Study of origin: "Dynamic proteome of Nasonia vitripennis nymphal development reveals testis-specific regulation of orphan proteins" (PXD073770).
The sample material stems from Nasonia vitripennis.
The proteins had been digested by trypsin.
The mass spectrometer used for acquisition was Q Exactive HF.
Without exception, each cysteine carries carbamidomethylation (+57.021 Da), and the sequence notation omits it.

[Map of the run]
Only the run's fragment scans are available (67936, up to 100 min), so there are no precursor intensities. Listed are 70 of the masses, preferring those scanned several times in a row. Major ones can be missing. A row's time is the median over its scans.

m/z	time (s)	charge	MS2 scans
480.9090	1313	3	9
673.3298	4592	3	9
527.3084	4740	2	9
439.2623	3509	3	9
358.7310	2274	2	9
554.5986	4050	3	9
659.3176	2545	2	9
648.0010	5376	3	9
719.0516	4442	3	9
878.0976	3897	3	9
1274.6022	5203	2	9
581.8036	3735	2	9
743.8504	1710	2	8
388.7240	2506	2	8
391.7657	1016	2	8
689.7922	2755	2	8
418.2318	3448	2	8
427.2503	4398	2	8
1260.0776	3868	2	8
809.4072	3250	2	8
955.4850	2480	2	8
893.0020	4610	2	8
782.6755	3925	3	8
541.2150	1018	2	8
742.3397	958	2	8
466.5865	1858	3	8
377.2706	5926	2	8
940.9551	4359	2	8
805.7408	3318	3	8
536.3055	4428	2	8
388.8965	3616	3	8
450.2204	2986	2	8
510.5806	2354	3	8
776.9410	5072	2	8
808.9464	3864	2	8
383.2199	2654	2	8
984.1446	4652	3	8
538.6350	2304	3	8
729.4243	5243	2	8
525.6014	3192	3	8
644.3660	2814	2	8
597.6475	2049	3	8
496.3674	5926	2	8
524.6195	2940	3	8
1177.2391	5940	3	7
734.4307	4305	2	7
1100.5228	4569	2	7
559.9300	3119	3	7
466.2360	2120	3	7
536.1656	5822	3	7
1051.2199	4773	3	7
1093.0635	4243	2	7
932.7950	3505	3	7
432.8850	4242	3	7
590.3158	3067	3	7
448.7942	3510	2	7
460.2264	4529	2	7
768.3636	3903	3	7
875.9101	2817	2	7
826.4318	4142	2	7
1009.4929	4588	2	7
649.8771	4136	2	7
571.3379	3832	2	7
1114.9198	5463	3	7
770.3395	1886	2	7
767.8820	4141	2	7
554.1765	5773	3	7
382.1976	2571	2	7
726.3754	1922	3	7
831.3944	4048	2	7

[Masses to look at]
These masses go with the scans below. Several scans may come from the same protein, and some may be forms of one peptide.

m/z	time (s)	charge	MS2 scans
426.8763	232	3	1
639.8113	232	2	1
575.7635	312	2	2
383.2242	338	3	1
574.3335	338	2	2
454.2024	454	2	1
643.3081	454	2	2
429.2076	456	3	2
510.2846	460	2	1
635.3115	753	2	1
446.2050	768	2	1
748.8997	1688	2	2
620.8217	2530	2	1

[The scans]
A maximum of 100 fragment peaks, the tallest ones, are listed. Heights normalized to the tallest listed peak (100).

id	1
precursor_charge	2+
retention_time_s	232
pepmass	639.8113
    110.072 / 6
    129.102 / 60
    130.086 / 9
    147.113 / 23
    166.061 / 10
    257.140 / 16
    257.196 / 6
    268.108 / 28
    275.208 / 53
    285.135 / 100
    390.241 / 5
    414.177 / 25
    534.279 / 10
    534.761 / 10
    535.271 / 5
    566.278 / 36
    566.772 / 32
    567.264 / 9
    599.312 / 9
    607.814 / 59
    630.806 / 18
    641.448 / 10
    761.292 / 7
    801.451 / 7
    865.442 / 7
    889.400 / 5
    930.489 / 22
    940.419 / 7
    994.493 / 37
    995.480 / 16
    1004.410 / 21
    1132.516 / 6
Rank 1: FHEM[Oxidation]AEKDKK 99%
Assignments: {"110.072": "Imm-H", "129.102": "y(1)-H2O", "130.086": "y(1)-NH3", "147.113": "y(1)", "257.140": "a(2)", "257.196": "y(2)-H2O", "275.208": "y(2)", "285.135": "b(2)", "390.241": "y(3)", "414.177": "b(3)", "534.279": "y(9)-CH4SO²⁺", "566.278": "y(9)²⁺", "607.814": "precursor-CH4SO²⁺", "630.806": "precursor-H2O²⁺", "761.292": "b(6)", "801.451": "y(7)-CH4SO", "865.442": "y(7)", "889.400": "b(7)", "930.489": "y(8)-CH4SO", "940.419": "b(8)-CH4SO", "994.493": "y(8)", "1004.410": "b(8)", "1132.516": "b(9)"}

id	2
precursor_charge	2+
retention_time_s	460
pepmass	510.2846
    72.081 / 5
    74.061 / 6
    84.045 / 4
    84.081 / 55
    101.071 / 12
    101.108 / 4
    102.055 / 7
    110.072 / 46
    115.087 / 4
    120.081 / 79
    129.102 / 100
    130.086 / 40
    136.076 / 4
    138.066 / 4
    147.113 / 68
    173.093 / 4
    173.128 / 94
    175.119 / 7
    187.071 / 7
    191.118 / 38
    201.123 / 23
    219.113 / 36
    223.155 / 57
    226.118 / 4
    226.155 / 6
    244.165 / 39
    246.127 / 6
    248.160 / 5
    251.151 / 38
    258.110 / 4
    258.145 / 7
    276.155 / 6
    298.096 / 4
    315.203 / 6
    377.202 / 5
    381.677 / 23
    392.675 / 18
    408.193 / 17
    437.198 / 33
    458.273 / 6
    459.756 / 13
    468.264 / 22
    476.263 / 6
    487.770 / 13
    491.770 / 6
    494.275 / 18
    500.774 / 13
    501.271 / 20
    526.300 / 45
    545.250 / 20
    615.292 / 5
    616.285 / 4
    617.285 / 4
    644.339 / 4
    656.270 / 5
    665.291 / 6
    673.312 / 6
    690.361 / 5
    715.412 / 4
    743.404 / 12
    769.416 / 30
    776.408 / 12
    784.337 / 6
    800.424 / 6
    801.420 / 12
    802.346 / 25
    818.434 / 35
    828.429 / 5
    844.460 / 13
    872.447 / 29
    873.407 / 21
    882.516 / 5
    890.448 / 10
Rank 1: HIKDPNAPK 99%
Assignments: {"84.081": "Imm-K-NH3", "101.108": "Imm-K", "110.072": "Imm-H", "129.102": "y(1)-H2O", "130.086": "y(1)-NH3", "147.113": "y(1)", "223.155": "a(2)", "226.155": "y(2)-H2O", "244.165": "y(2)", "251.151": "b(2)", "315.203": "y(3)", "476.263": "b(4)-H2O", "494.275": "b(4)", "526.300": "y(5)", "769.416": "y(7)", "776.408": "b(7)", "882.516": "y(8)"}

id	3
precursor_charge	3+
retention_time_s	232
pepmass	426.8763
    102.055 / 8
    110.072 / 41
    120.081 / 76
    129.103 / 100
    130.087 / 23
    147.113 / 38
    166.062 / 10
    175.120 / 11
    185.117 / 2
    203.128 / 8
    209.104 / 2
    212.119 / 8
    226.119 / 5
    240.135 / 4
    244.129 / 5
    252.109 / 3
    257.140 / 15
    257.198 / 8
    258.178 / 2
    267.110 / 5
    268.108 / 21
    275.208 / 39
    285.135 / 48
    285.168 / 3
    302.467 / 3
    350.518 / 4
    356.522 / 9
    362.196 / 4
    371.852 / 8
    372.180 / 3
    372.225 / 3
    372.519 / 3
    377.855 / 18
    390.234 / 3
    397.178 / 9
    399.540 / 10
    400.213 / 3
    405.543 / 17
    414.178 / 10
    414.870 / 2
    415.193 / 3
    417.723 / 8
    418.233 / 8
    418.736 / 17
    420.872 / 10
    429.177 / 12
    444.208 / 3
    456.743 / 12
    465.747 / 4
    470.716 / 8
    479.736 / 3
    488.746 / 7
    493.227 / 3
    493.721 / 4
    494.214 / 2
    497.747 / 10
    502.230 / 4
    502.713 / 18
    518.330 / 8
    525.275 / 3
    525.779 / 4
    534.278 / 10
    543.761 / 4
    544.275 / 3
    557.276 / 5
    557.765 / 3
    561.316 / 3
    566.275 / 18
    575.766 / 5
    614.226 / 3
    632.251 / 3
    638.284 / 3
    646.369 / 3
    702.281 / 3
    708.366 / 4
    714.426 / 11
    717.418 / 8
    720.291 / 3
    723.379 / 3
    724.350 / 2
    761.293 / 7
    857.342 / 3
The same neutral mass as scan 1, in a different charge state and at about the same time. Shared peaks include that scan's b(2), b(3), b(6), y(1), y(2), y(3) and y(9)²⁺.
Rank 1: FHEM[Oxidation]AEKDKK 99%
Assignments: {"102.055": "Imm-E", "110.072": "Imm-H", "120.081": "Imm-F", "129.103": "y(1)-H2O", "130.087": "y(1)-NH3", "147.113": "y(1)", "244.129": "internal-KD", "257.140": "a(2)", "257.198": "y(2)-H2O", "267.110": "internal-HE", "275.208": "y(2)", "285.135": "b(2)", "372.225": "y(3)-H2O", "377.855": "y(9)³⁺", "390.234": "y(3)", "405.543": "precursor-CH4SO³⁺", "414.178": "b(3)", "420.872": "precursor-H2O³⁺", "444.208": "internal-AEKD", "465.747": "y(8)-CH4SO²⁺", "488.746": "y(8)-H2O²⁺", "497.747": "y(8)²⁺", "502.713": "b(8)²⁺", "518.330": "y(4)", "534.278": "y(9)-CH4SO²⁺", "557.276": "y(9)-H2O²⁺", "557.765": "y(9)-NH3²⁺", "566.275": "y(9)²⁺", "632.251": "b(5)", "761.293": "b(6)"}

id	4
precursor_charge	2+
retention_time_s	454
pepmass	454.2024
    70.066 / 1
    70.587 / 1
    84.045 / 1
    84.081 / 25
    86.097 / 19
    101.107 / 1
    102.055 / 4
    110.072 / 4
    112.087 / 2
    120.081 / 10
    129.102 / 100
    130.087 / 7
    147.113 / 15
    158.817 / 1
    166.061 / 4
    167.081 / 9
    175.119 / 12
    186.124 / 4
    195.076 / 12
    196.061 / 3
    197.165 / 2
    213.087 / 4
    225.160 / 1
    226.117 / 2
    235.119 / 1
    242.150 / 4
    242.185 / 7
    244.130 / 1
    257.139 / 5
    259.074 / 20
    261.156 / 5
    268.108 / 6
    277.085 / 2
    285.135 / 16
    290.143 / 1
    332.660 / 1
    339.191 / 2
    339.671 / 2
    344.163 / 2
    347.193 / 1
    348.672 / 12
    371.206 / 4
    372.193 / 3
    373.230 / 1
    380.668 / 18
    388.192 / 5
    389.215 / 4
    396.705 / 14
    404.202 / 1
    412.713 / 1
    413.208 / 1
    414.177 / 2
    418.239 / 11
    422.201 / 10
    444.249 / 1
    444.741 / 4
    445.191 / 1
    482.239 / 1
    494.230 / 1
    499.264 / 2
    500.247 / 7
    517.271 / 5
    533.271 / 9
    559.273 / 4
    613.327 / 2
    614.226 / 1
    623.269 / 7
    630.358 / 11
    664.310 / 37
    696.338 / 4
Compared with scan 3, the neutral mass is about 371.22 Da lighter. Shared peaks include that scan's b(2), b(3) and y(1). Shifted by that mass, divided by the ion's charge: that scan's y(9)²⁺ to 380.668 (y(6)²⁺ here).
Rank 1: FHEM[Oxidation]AEK 99%
Assignments: {"84.045": "Imm-E-H2O", "84.081": "Imm-K-NH3", "101.107": "Imm-K", "102.055": "Imm-E", "110.072": "Imm-H", "120.081": "Imm-F", "129.102": "y(1)-H2O", "130.087": "y(1)-NH3", "147.113": "y(1)", "257.139": "a(2)", "285.135": "b(2)", "347.193": "y(3)", "348.672": "y(6)-CH4SO²⁺", "380.668": "y(6)²⁺", "414.177": "b(3)", "422.201": "precursor-CH4SO²⁺", "494.230": "y(4)", "559.273": "y(5)-CH4SO", "623.269": "y(5)"}

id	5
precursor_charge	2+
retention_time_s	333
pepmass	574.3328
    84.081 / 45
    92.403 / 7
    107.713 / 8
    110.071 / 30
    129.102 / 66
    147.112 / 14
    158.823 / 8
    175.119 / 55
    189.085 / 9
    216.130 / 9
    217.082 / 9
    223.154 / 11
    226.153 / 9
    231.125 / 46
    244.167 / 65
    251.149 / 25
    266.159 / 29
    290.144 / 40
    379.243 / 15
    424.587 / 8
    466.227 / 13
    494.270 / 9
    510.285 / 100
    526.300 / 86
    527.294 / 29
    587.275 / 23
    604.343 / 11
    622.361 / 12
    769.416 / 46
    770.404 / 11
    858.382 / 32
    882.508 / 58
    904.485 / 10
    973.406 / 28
Against scan 2, the neutral mass is about 128.10 Da heavier. The peaks in common include scan 2's y(1), y(2), y(5), y(7) and y(8). Shifted by that mass: scan 2's b(2) to 379.243 (b(3) here), b(4) to 622.361 (b(5) here), b(7) to 904.485 (b(8) here).
Rank 1: KHIKDPNAPK 99%
Assignments: {"84.081": "Imm-K-NH3", "110.071": "Imm-H", "129.102": "y(1)-H2O", "147.112": "y(1)", "223.154": "internal-HI-CO", "226.153": "y(2)-H2O", "244.167": "y(2)", "251.149": "internal-HI", "266.159": "b(2)", "379.243": "b(3)", "494.270": "internal-HIKD", "510.285": "y(9)²⁺", "526.300": "y(5)", "604.343": "b(5)-H2O", "622.361": "b(5)", "769.416": "y(7)", "882.508": "y(8)", "904.485": "b(8)"}

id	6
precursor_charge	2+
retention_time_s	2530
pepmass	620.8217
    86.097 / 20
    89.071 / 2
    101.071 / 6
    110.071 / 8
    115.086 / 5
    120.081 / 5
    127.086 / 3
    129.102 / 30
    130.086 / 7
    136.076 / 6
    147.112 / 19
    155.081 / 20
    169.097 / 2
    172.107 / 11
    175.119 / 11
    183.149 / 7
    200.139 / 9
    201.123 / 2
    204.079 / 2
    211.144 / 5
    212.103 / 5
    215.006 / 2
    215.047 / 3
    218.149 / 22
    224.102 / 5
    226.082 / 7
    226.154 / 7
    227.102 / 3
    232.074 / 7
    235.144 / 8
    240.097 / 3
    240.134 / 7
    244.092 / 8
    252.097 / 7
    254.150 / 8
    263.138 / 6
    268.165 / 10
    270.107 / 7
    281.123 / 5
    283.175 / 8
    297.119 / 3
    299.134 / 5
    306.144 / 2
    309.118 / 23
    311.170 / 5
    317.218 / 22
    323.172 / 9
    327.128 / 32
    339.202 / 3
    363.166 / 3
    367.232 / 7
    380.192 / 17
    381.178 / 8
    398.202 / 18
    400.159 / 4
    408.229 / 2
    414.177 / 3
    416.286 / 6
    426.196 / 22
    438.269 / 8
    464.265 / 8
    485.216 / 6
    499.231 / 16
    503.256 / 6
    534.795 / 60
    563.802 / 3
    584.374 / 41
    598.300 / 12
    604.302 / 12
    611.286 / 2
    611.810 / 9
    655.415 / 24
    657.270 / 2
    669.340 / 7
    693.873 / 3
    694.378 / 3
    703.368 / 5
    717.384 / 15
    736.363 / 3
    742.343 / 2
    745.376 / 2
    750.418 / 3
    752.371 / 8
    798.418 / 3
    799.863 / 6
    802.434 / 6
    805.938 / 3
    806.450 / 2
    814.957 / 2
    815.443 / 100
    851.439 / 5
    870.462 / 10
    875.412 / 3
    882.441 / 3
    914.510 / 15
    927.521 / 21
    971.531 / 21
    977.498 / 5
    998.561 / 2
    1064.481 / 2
Rank 1: DGPGVCAPAVVAK 99%
Assignments: {"127.086": "internal-GP-CO", "129.102": "y(1)-H2O", "130.086": "y(1)-NH3", "147.112": "y(1)", "155.081": "internal-GP", "169.097": "internal-AP", "200.139": "y(2)-H2O", "201.123": "y(2)-NH3", "204.079": "internal-CA-CO", "212.103": "internal-GPG", "218.149": "y(2)", "232.074": "internal-CA", "240.134": "internal-APA", "252.097": "b(3)-H2O", "254.150": "internal-PGV", "268.165": "internal-PAV", "270.107": "b(3)", "299.134": "a(4)", "309.118": "b(4)-H2O", "311.170": "internal-GPGV", "317.218": "y(3)", "327.128": "b(4)", "339.202": "internal-APAV", "367.232": "internal-PAVV", "398.202": "a(5)", "408.229": "y(8)²⁺", "414.177": "internal-PGVC", "416.286": "y(4)", "426.196": "b(5)", "438.269": "internal-PAVVA", "485.216": "internal-PGVCA", "534.795": "y(11)²⁺", "584.374": "y(6)", "611.810": "precursor-H2O²⁺", "655.415": "y(7)", "657.270": "b(7)", "798.418": "y(8)-NH3", "815.443": "y(8)", "914.510": "y(9)", "971.531": "y(10)"}

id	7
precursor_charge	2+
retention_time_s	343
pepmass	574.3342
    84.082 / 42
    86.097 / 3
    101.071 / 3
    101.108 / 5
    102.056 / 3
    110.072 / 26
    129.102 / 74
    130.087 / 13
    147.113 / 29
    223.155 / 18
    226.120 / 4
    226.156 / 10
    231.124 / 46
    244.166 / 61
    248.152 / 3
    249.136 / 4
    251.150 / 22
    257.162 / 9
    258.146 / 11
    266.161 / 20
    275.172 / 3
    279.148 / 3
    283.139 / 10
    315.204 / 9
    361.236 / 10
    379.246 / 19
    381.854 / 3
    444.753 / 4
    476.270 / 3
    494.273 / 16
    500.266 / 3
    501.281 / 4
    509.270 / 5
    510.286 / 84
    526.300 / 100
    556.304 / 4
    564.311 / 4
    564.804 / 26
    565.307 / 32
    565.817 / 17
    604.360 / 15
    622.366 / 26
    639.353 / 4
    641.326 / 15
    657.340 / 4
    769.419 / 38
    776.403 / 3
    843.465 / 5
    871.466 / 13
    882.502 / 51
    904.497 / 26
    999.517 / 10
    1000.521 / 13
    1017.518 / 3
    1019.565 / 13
The same precursor as scan 5 and at about the same time. Shared peaks include that scan's b(5), b(8), y(1), y(2), y(5), y(7), y(8) and y(9)²⁺.
Rank 1: KHIKDPNAPK 99%
Assignments: {"84.082": "Imm-K-NH3", "86.097": "Imm-L/I", "101.108": "a(1)", "110.072": "Imm-H", "129.102": "y(1)-H2O", "130.087": "y(1)-NH3", "147.113": "y(1)", "223.155": "internal-HI-CO", "226.156": "y(2)-H2O", "244.166": "y(2)", "248.152": "b(2)-H2O", "249.136": "b(2)-NH3", "251.150": "internal-HI", "266.161": "b(2)", "283.139": "internal-PNA", "315.204": "y(3)", "361.236": "b(3)-H2O", "379.246": "b(3)", "494.273": "internal-HIKD", "501.281": "b(9)²⁺", "509.270": "y(5)-NH3", "510.286": "y(9)²⁺", "526.300": "y(5)", "565.817": "precursor-NH3²⁺", "604.360": "b(5)-H2O", "622.366": "b(5)", "641.326": "y(6)", "769.419": "y(7)", "882.502": "y(8)", "904.497": "b(8)", "1019.565": "y(9)"}

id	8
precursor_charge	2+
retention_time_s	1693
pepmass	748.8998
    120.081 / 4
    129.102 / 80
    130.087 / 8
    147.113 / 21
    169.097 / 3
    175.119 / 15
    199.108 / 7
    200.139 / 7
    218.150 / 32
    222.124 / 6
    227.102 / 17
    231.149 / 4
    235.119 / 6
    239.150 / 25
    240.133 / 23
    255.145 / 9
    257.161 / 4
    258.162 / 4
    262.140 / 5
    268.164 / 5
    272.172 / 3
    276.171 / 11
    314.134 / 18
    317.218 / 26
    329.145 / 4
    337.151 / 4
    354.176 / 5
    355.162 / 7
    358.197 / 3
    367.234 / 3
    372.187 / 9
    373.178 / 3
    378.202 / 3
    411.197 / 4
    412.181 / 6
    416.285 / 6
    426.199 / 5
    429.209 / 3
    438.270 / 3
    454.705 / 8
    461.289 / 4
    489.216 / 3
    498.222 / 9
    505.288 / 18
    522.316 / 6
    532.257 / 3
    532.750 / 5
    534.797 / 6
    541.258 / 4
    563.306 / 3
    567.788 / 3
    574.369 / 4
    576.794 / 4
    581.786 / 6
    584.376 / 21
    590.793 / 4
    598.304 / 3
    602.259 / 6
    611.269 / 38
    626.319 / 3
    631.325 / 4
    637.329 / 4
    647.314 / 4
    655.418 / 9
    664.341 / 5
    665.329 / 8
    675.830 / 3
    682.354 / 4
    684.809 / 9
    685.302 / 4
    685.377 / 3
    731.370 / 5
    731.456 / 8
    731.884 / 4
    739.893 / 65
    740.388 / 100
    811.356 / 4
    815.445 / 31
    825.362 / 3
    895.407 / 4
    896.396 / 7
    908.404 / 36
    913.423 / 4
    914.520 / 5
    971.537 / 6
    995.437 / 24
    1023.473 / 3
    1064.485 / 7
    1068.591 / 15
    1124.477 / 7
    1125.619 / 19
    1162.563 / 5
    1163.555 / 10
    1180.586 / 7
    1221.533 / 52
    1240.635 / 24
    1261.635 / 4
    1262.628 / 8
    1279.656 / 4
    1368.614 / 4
Against scan 6, the neutral mass is about 256.16 Da heavier. Recurring here: that scan's y(3), y(4), y(6), y(7), y(8), y(9), y(10) and y(11)²⁺. Shifted by that mass: that scan's b(5) to 682.354 (b(7) here), b(7) to 913.423 (b(9) here).
Rank 1: QKDGPGVCAPAVVAK 99%
Assignments: {"129.102": "y(1)-H2O", "130.087": "y(1)-NH3", "147.113": "y(1)", "169.097": "internal-AP", "200.139": "y(2)-H2O", "218.150": "y(2)", "239.150": "b(2)-H2O", "240.133": "b(2)-NH3", "257.161": "b(2)", "268.164": "internal-PAV", "317.218": "y(3)", "354.176": "b(3)-H2O", "355.162": "b(3)-NH3", "367.234": "internal-PAVV", "372.187": "b(3)", "411.197": "b(4)-H2O", "412.181": "b(4)-NH3", "416.285": "y(4)", "429.209": "b(4)", "438.270": "internal-PAVVA", "532.257": "b(11)-H2O²⁺", "532.750": "b(11)-NH3²⁺", "534.797": "y(11)²⁺", "541.258": "b(11)²⁺", "563.306": "y(12)²⁺", "581.786": "b(12)-H2O²⁺", "584.376": "y(6)", "590.793": "b(12)²⁺", "631.325": "b(13)-H2O²⁺", "655.418": "y(7)", "664.341": "b(7)-H2O", "665.329": "b(7)-NH3", "682.354": "b(7)", "739.893": "precursor-H2O²⁺", "740.388": "precursor-NH3²⁺", "815.445": "y(8)", "825.362": "b(8)-NH3", "895.407": "b(9)-H2O", "896.396": "b(9)-NH3", "913.423": "b(9)", "914.520": "y(9)", "971.537": "y(10)", "1064.485": "b(11)-NH3", "1068.591": "y(11)", "1125.619": "y(12)", "1162.563": "b(12)-H2O", "1163.555": "b(12)-NH3", "1180.586": "b(12)", "1240.635": "y(13)", "1261.635": "b(13)-H2O", "1262.628": "b(13)-NH3", "1279.656": "b(13)"}
Looks chimeric with: KFPESPGGCAYQR [z=2] - y(1) 175.119, b(2) 276.171, y(7) 811.356, y(8) 908.404, y(9) 995.437, y(10) 1124.477, y(11) 1221.533

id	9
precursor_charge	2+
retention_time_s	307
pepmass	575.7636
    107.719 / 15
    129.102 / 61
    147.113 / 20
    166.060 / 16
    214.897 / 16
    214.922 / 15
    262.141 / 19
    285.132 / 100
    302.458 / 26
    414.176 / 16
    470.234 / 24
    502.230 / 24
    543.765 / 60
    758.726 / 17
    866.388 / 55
Relative to scan 3, this peptide measures about 128.09 Da lighter. Recurring here: scan 3's b(2), b(3) and y(1). Moved by the same mass, divided by the ion's charge: that scan's y(3) to 262.141 (y(2) here), y(9)²⁺ to 502.230 (y(8)²⁺ here).
Rank 1: FHEM[Oxidation]AEKDK 99%
Assignments: {"129.102": "y(1)-H2O", "147.113": "y(1)", "262.141": "y(2)", "285.132": "b(2)", "414.176": "b(3)", "502.230": "y(8)²⁺", "543.765": "precursor-CH4SO²⁺", "866.388": "y(7)"}

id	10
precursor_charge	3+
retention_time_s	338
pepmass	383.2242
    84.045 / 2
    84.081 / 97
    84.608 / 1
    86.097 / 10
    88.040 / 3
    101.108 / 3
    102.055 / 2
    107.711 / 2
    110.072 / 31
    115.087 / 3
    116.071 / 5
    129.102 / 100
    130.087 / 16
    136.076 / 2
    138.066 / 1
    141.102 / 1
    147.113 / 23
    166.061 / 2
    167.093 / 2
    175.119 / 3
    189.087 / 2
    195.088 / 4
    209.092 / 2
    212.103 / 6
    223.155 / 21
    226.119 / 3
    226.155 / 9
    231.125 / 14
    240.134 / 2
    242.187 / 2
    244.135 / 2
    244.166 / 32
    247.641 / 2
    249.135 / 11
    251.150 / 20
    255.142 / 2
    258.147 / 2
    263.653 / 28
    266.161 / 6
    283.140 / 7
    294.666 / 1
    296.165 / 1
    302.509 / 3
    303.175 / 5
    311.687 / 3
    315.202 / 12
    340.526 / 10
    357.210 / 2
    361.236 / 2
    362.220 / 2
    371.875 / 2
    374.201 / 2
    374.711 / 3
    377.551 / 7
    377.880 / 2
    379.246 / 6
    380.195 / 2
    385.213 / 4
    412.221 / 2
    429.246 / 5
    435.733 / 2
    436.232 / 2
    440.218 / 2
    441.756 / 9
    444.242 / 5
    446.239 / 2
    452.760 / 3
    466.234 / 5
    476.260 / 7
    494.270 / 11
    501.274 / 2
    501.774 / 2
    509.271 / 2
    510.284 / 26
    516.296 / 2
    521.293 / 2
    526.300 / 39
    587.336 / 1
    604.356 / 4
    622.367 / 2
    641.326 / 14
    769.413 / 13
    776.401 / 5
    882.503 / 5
The same neutral mass as scan 5, at another charge and at about the same time. The peaks in common include scan 5's b(2), b(3), b(5), y(1), y(2), y(5), y(8) and y(9)²⁺.
Rank 1: KHIKDPNAPK 99%
Assignments: {"84.081": "Imm-K-NH3", "86.097": "Imm-L/I", "88.040": "Imm-D", "101.108": "a(1)", "110.072": "Imm-H", "129.102": "y(1)-H2O", "130.087": "y(1)-NH3", "147.113": "y(1)", "212.103": "internal-PN", "223.155": "internal-HI-CO", "226.155": "y(2)-H2O", "242.187": "internal-IK", "244.166": "y(2)", "249.135": "b(2)-NH3", "251.150": "internal-HI", "255.142": "y(5)-NH3²⁺", "263.653": "y(5)²⁺", "266.161": "b(2)", "283.140": "internal-PNA", "303.175": "b(5)-NH3²⁺", "311.687": "b(5)²⁺", "315.202": "y(3)", "340.526": "y(9)³⁺", "361.236": "b(3)-H2O", "362.220": "b(3)-NH3", "377.551": "precursor-NH3³⁺", "379.246": "b(3)", "380.195": "internal-PNAP", "385.213": "y(7)²⁺", "412.221": "y(4)-NH3", "429.246": "y(4)", "441.756": "y(8)²⁺", "444.242": "b(8)-NH3²⁺", "494.270": "internal-HIKD", "501.774": "y(9)-NH3²⁺", "509.271": "y(5)-NH3", "510.284": "y(9)²⁺", "526.300": "y(5)", "604.356": "b(5)-H2O", "622.367": "b(5)", "641.326": "y(6)", "882.503": "y(8)"}

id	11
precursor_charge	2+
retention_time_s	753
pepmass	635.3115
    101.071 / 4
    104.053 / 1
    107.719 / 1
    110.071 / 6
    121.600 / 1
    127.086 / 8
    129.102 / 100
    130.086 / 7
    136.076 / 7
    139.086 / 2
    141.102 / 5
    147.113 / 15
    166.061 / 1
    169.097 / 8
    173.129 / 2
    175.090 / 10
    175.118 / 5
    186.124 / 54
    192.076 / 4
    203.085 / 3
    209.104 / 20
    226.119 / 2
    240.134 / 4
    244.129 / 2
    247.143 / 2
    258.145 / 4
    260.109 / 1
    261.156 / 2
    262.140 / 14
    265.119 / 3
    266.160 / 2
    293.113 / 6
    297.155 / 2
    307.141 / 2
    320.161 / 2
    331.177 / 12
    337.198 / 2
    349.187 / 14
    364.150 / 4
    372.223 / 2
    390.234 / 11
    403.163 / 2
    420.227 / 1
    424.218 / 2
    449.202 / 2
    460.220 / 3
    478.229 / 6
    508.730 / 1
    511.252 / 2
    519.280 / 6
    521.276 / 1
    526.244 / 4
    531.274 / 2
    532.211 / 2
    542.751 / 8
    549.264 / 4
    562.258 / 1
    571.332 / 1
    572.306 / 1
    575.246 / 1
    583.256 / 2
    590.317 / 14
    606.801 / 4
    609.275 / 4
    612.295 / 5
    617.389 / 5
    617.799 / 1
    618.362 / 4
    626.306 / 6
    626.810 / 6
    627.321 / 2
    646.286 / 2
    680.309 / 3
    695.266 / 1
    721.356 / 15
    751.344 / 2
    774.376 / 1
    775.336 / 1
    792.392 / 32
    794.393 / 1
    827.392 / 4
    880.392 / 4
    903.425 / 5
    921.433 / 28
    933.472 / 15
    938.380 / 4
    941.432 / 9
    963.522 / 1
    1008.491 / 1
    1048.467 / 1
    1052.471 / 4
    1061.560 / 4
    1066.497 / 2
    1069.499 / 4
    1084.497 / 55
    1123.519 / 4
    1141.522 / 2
Rank 1: GKYEAMAEKDK 99%
Assignments: {"104.053": "Imm-M", "129.102": "y(1)-H2O", "130.086": "y(1)-NH3", "136.076": "Imm-Y", "147.113": "y(1)", "169.097": "b(2)-NH3", "175.090": "internal-AM-CO", "186.124": "b(2)", "203.085": "internal-AM", "240.134": "internal-EK-H2O", "244.129": "y(2)-H2O", "258.145": "internal-EK", "262.140": "y(2)", "265.119": "internal-YE-CO", "293.113": "internal-YE", "331.177": "b(3)-H2O", "349.187": "b(3)", "364.150": "internal-YEA", "372.223": "y(3)-H2O", "390.234": "y(3)", "403.163": "internal-EAMA", "460.220": "b(4)-H2O", "478.229": "b(4)", "519.280": "y(4)", "521.276": "a(5)", "542.751": "y(9)²⁺", "549.264": "b(5)", "562.258": "b(10)²⁺", "572.306": "y(5)-H2O", "590.317": "y(5)", "606.801": "y(10)²⁺", "626.306": "precursor-H2O²⁺", "626.810": "precursor-H2O²⁺ iso1", "680.309": "b(6)", "721.356": "y(6)", "751.344": "b(7)", "774.376": "y(7)-H2O", "792.392": "y(7)", "880.392": "b(8)", "903.425": "y(8)-H2O", "921.433": "y(8)", "1008.491": "b(9)", "1066.497": "y(9)-H2O", "1084.497": "y(9)", "1123.519": "b(10)"}

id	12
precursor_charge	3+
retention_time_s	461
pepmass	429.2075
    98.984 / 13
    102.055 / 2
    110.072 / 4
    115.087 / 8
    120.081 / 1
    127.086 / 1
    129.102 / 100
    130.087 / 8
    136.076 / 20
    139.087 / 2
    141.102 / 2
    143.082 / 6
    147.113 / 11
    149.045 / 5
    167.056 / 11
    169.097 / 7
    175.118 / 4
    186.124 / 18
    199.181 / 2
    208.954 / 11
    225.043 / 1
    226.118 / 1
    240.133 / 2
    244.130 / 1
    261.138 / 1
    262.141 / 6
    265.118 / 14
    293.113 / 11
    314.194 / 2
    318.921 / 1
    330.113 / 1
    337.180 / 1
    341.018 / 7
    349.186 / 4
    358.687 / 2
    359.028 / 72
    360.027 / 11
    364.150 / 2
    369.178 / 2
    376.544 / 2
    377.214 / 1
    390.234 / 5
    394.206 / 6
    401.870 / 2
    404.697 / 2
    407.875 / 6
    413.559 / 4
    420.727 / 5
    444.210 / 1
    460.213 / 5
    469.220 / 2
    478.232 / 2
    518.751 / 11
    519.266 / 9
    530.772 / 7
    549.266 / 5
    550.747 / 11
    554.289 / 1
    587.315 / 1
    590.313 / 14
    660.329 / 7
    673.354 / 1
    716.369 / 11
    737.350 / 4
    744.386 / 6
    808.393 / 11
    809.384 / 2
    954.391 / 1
Compared with scan 11, the neutral mass is about 15.99 Da heavier. Shared peaks include that scan's b(2), b(3), b(4), b(5), y(1), y(2), y(3) and y(5). Shifted by that mass, divided by the ion's charge: scan 11's y(6) to 737.350, y(7) to 808.393, y(9)²⁺ to 550.747.
Rank 1: GKYEAM[Oxidation]AEKDK 99%
Assignments: {"102.055": "Imm-E", "129.102": "y(1)-H2O", "130.087": "y(1)-NH3", "136.076": "Imm-Y", "147.113": "y(1)", "169.097": "b(2)-NH3", "186.124": "b(2)", "244.130": "y(2)-H2O", "262.141": "y(2)", "337.180": "y(6)-CH4SO²⁺", "349.186": "b(3)", "364.150": "internal-YEA", "369.178": "y(6)²⁺", "390.234": "y(3)", "404.697": "y(7)²⁺", "407.875": "precursor-CH4SO³⁺", "444.210": "internal-AEKD", "460.213": "b(4)-H2O", "469.220": "y(8)²⁺", "478.232": "b(4)", "518.751": "y(9)-CH4SO²⁺", "549.266": "b(5)", "550.747": "y(9)²⁺", "590.313": "y(5)", "673.354": "y(6)-CH4SO", "737.350": "y(6)", "744.386": "y(7)-CH4SO", "808.393": "y(7)"}

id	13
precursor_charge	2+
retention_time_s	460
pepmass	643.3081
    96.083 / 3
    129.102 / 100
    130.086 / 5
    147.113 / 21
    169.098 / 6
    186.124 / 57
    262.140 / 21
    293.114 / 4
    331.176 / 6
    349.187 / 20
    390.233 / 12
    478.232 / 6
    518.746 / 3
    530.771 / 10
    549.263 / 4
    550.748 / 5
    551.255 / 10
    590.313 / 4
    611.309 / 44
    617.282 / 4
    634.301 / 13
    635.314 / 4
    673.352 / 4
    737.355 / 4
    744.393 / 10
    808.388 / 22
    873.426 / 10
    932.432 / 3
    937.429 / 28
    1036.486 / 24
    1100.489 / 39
The same neutral mass as scan 12, at another charge and at about the same time. Recurring here: scan 12's b(5), y(1), y(2), y(3), y(5), y(6), y(7) and y(9)²⁺.
Rank 1: GKYEAM[Oxidation]AEKDK 99%
Assignments: {"129.102": "y(1)-H2O", "130.086": "y(1)-NH3", "147.113": "y(1)", "169.098": "b(2)-NH3", "186.124": "b(2)", "262.140": "y(2)", "293.114": "internal-YE", "331.176": "b(3)-H2O", "349.187": "b(3)", "390.233": "y(3)", "478.232": "b(4)", "549.263": "b(5)", "550.748": "y(9)²⁺", "590.313": "y(5)", "611.309": "precursor-CH4SO²⁺", "634.301": "precursor-H2O²⁺", "673.352": "y(6)-CH4SO", "737.355": "y(6)", "744.393": "y(7)-CH4SO", "808.388": "y(7)", "873.426": "y(8)-CH4SO", "937.429": "y(8)", "1100.489": "y(9)"}

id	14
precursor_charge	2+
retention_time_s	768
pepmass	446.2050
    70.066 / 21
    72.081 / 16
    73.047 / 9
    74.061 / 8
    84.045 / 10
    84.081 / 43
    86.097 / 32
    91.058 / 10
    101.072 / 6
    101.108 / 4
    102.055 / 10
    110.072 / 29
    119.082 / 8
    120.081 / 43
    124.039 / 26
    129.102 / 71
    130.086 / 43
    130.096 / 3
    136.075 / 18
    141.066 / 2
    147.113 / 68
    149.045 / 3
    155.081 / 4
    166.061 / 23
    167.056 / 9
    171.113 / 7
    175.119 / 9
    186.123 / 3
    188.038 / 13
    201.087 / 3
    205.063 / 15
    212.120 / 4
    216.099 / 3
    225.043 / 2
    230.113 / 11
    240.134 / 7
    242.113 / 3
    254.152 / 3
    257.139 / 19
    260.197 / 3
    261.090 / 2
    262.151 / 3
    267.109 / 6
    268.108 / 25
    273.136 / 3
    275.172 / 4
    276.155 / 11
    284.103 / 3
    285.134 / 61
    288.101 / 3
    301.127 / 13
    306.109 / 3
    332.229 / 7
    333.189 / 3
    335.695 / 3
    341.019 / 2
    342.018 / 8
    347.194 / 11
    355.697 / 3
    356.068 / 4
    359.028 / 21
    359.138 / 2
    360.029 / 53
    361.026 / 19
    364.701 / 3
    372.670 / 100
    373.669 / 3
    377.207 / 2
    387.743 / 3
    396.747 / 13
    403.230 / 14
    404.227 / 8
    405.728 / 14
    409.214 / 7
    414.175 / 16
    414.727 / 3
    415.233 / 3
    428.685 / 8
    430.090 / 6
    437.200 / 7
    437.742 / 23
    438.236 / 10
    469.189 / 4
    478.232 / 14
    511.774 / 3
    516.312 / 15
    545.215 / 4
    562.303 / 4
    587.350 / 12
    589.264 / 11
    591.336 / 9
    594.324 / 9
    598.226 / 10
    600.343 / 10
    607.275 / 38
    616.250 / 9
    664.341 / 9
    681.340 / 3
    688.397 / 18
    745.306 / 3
Relative to scan 4, the neutral mass is about 15.99 Da lighter. Shared peaks include that scan's b(2), b(3), y(1) and y(3). Moved by the same mass, divided by the ion's charge: that scan's y(4) to 478.232, y(5) to 607.275, y(6)²⁺ to 372.670.
Rank 1: FHEMAEK 99%
Assignments: {"84.045": "Imm-E-H2O", "84.081": "Imm-K-NH3", "101.108": "Imm-K", "102.055": "Imm-E", "110.072": "Imm-H", "120.081": "Imm-F", "129.102": "y(1)-H2O", "130.086": "y(1)-NH3", "147.113": "y(1)", "257.139": "a(2)", "276.155": "y(2)", "285.134": "b(2)", "347.194": "y(3)", "372.670": "y(6)²⁺", "414.175": "b(3)", "437.200": "precursor-H2O²⁺", "469.189": "internal-HEMA", "478.232": "y(4)", "545.215": "b(4)", "589.264": "y(5)-H2O", "607.275": "y(5)", "616.250": "b(5)"}
Looks chimeric with: GM[Oxidation]TALGAQK [z=2] - b(2) 205.063, y(2) 275.172, b(3) 306.109, y(4) 403.230, y(5) 516.312, y(6) 587.350, y(7) 688.397

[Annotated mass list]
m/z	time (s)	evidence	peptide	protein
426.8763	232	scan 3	FHEM[Oxidation]AEKDKK	HMG box domain-containing protein (A0A7M7QCE3)
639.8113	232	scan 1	FHEM[Oxidation]AEKDKK	HMG box domain-containing protein (A0A7M7QCE3)
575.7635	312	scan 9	FHEM[Oxidation]AEKDK	HMG box domain-containing protein (A0A7M7QCE3)
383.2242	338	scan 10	KHIKDPNAPK	HMG box domain-containing protein (A0A7M7QCE3)
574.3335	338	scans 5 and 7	KHIKDPNAPK	HMG box domain-containing protein (A0A7M7QCE3)
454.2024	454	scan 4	FHEM[Oxidation]AEK	HMG box domain-containing protein (A0A7M7QCE3)
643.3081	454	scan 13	GKYEAM[Oxidation]AEKDK	HMG box domain-containing protein (A0A7M7QCE3)
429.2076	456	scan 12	GKYEAM[Oxidation]AEKDK	HMG box domain-containing protein (A0A7M7QCE3)
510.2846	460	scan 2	HIKDPNAPK	HMG box domain-containing protein (A0A7M7QCE3)
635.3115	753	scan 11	GKYEAMAEKDK	HMG box domain-containing protein (A0A7M7QCE3)
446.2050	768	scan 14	FHEMAEK	HMG box domain-containing protein (A0A7M7QCE3)
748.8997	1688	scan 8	QKDGPGVCAPAVVAK	HMG box domain-containing protein (A0A7M7QCE3)
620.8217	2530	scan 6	DGPGVCAPAVVAK	HMG box domain-containing protein (A0A7M7QCE3)

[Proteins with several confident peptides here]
- Scans 1, 2, 3, 4, 5, 6, 7, 8, 9, 10, 11, 12, 13 and 14: 8 peptides of HMG box domain-containing protein (A0A7M7QCE3). These scans cover residues 300-309, 334-343, 389-399 and 413-427 of its 442 residues.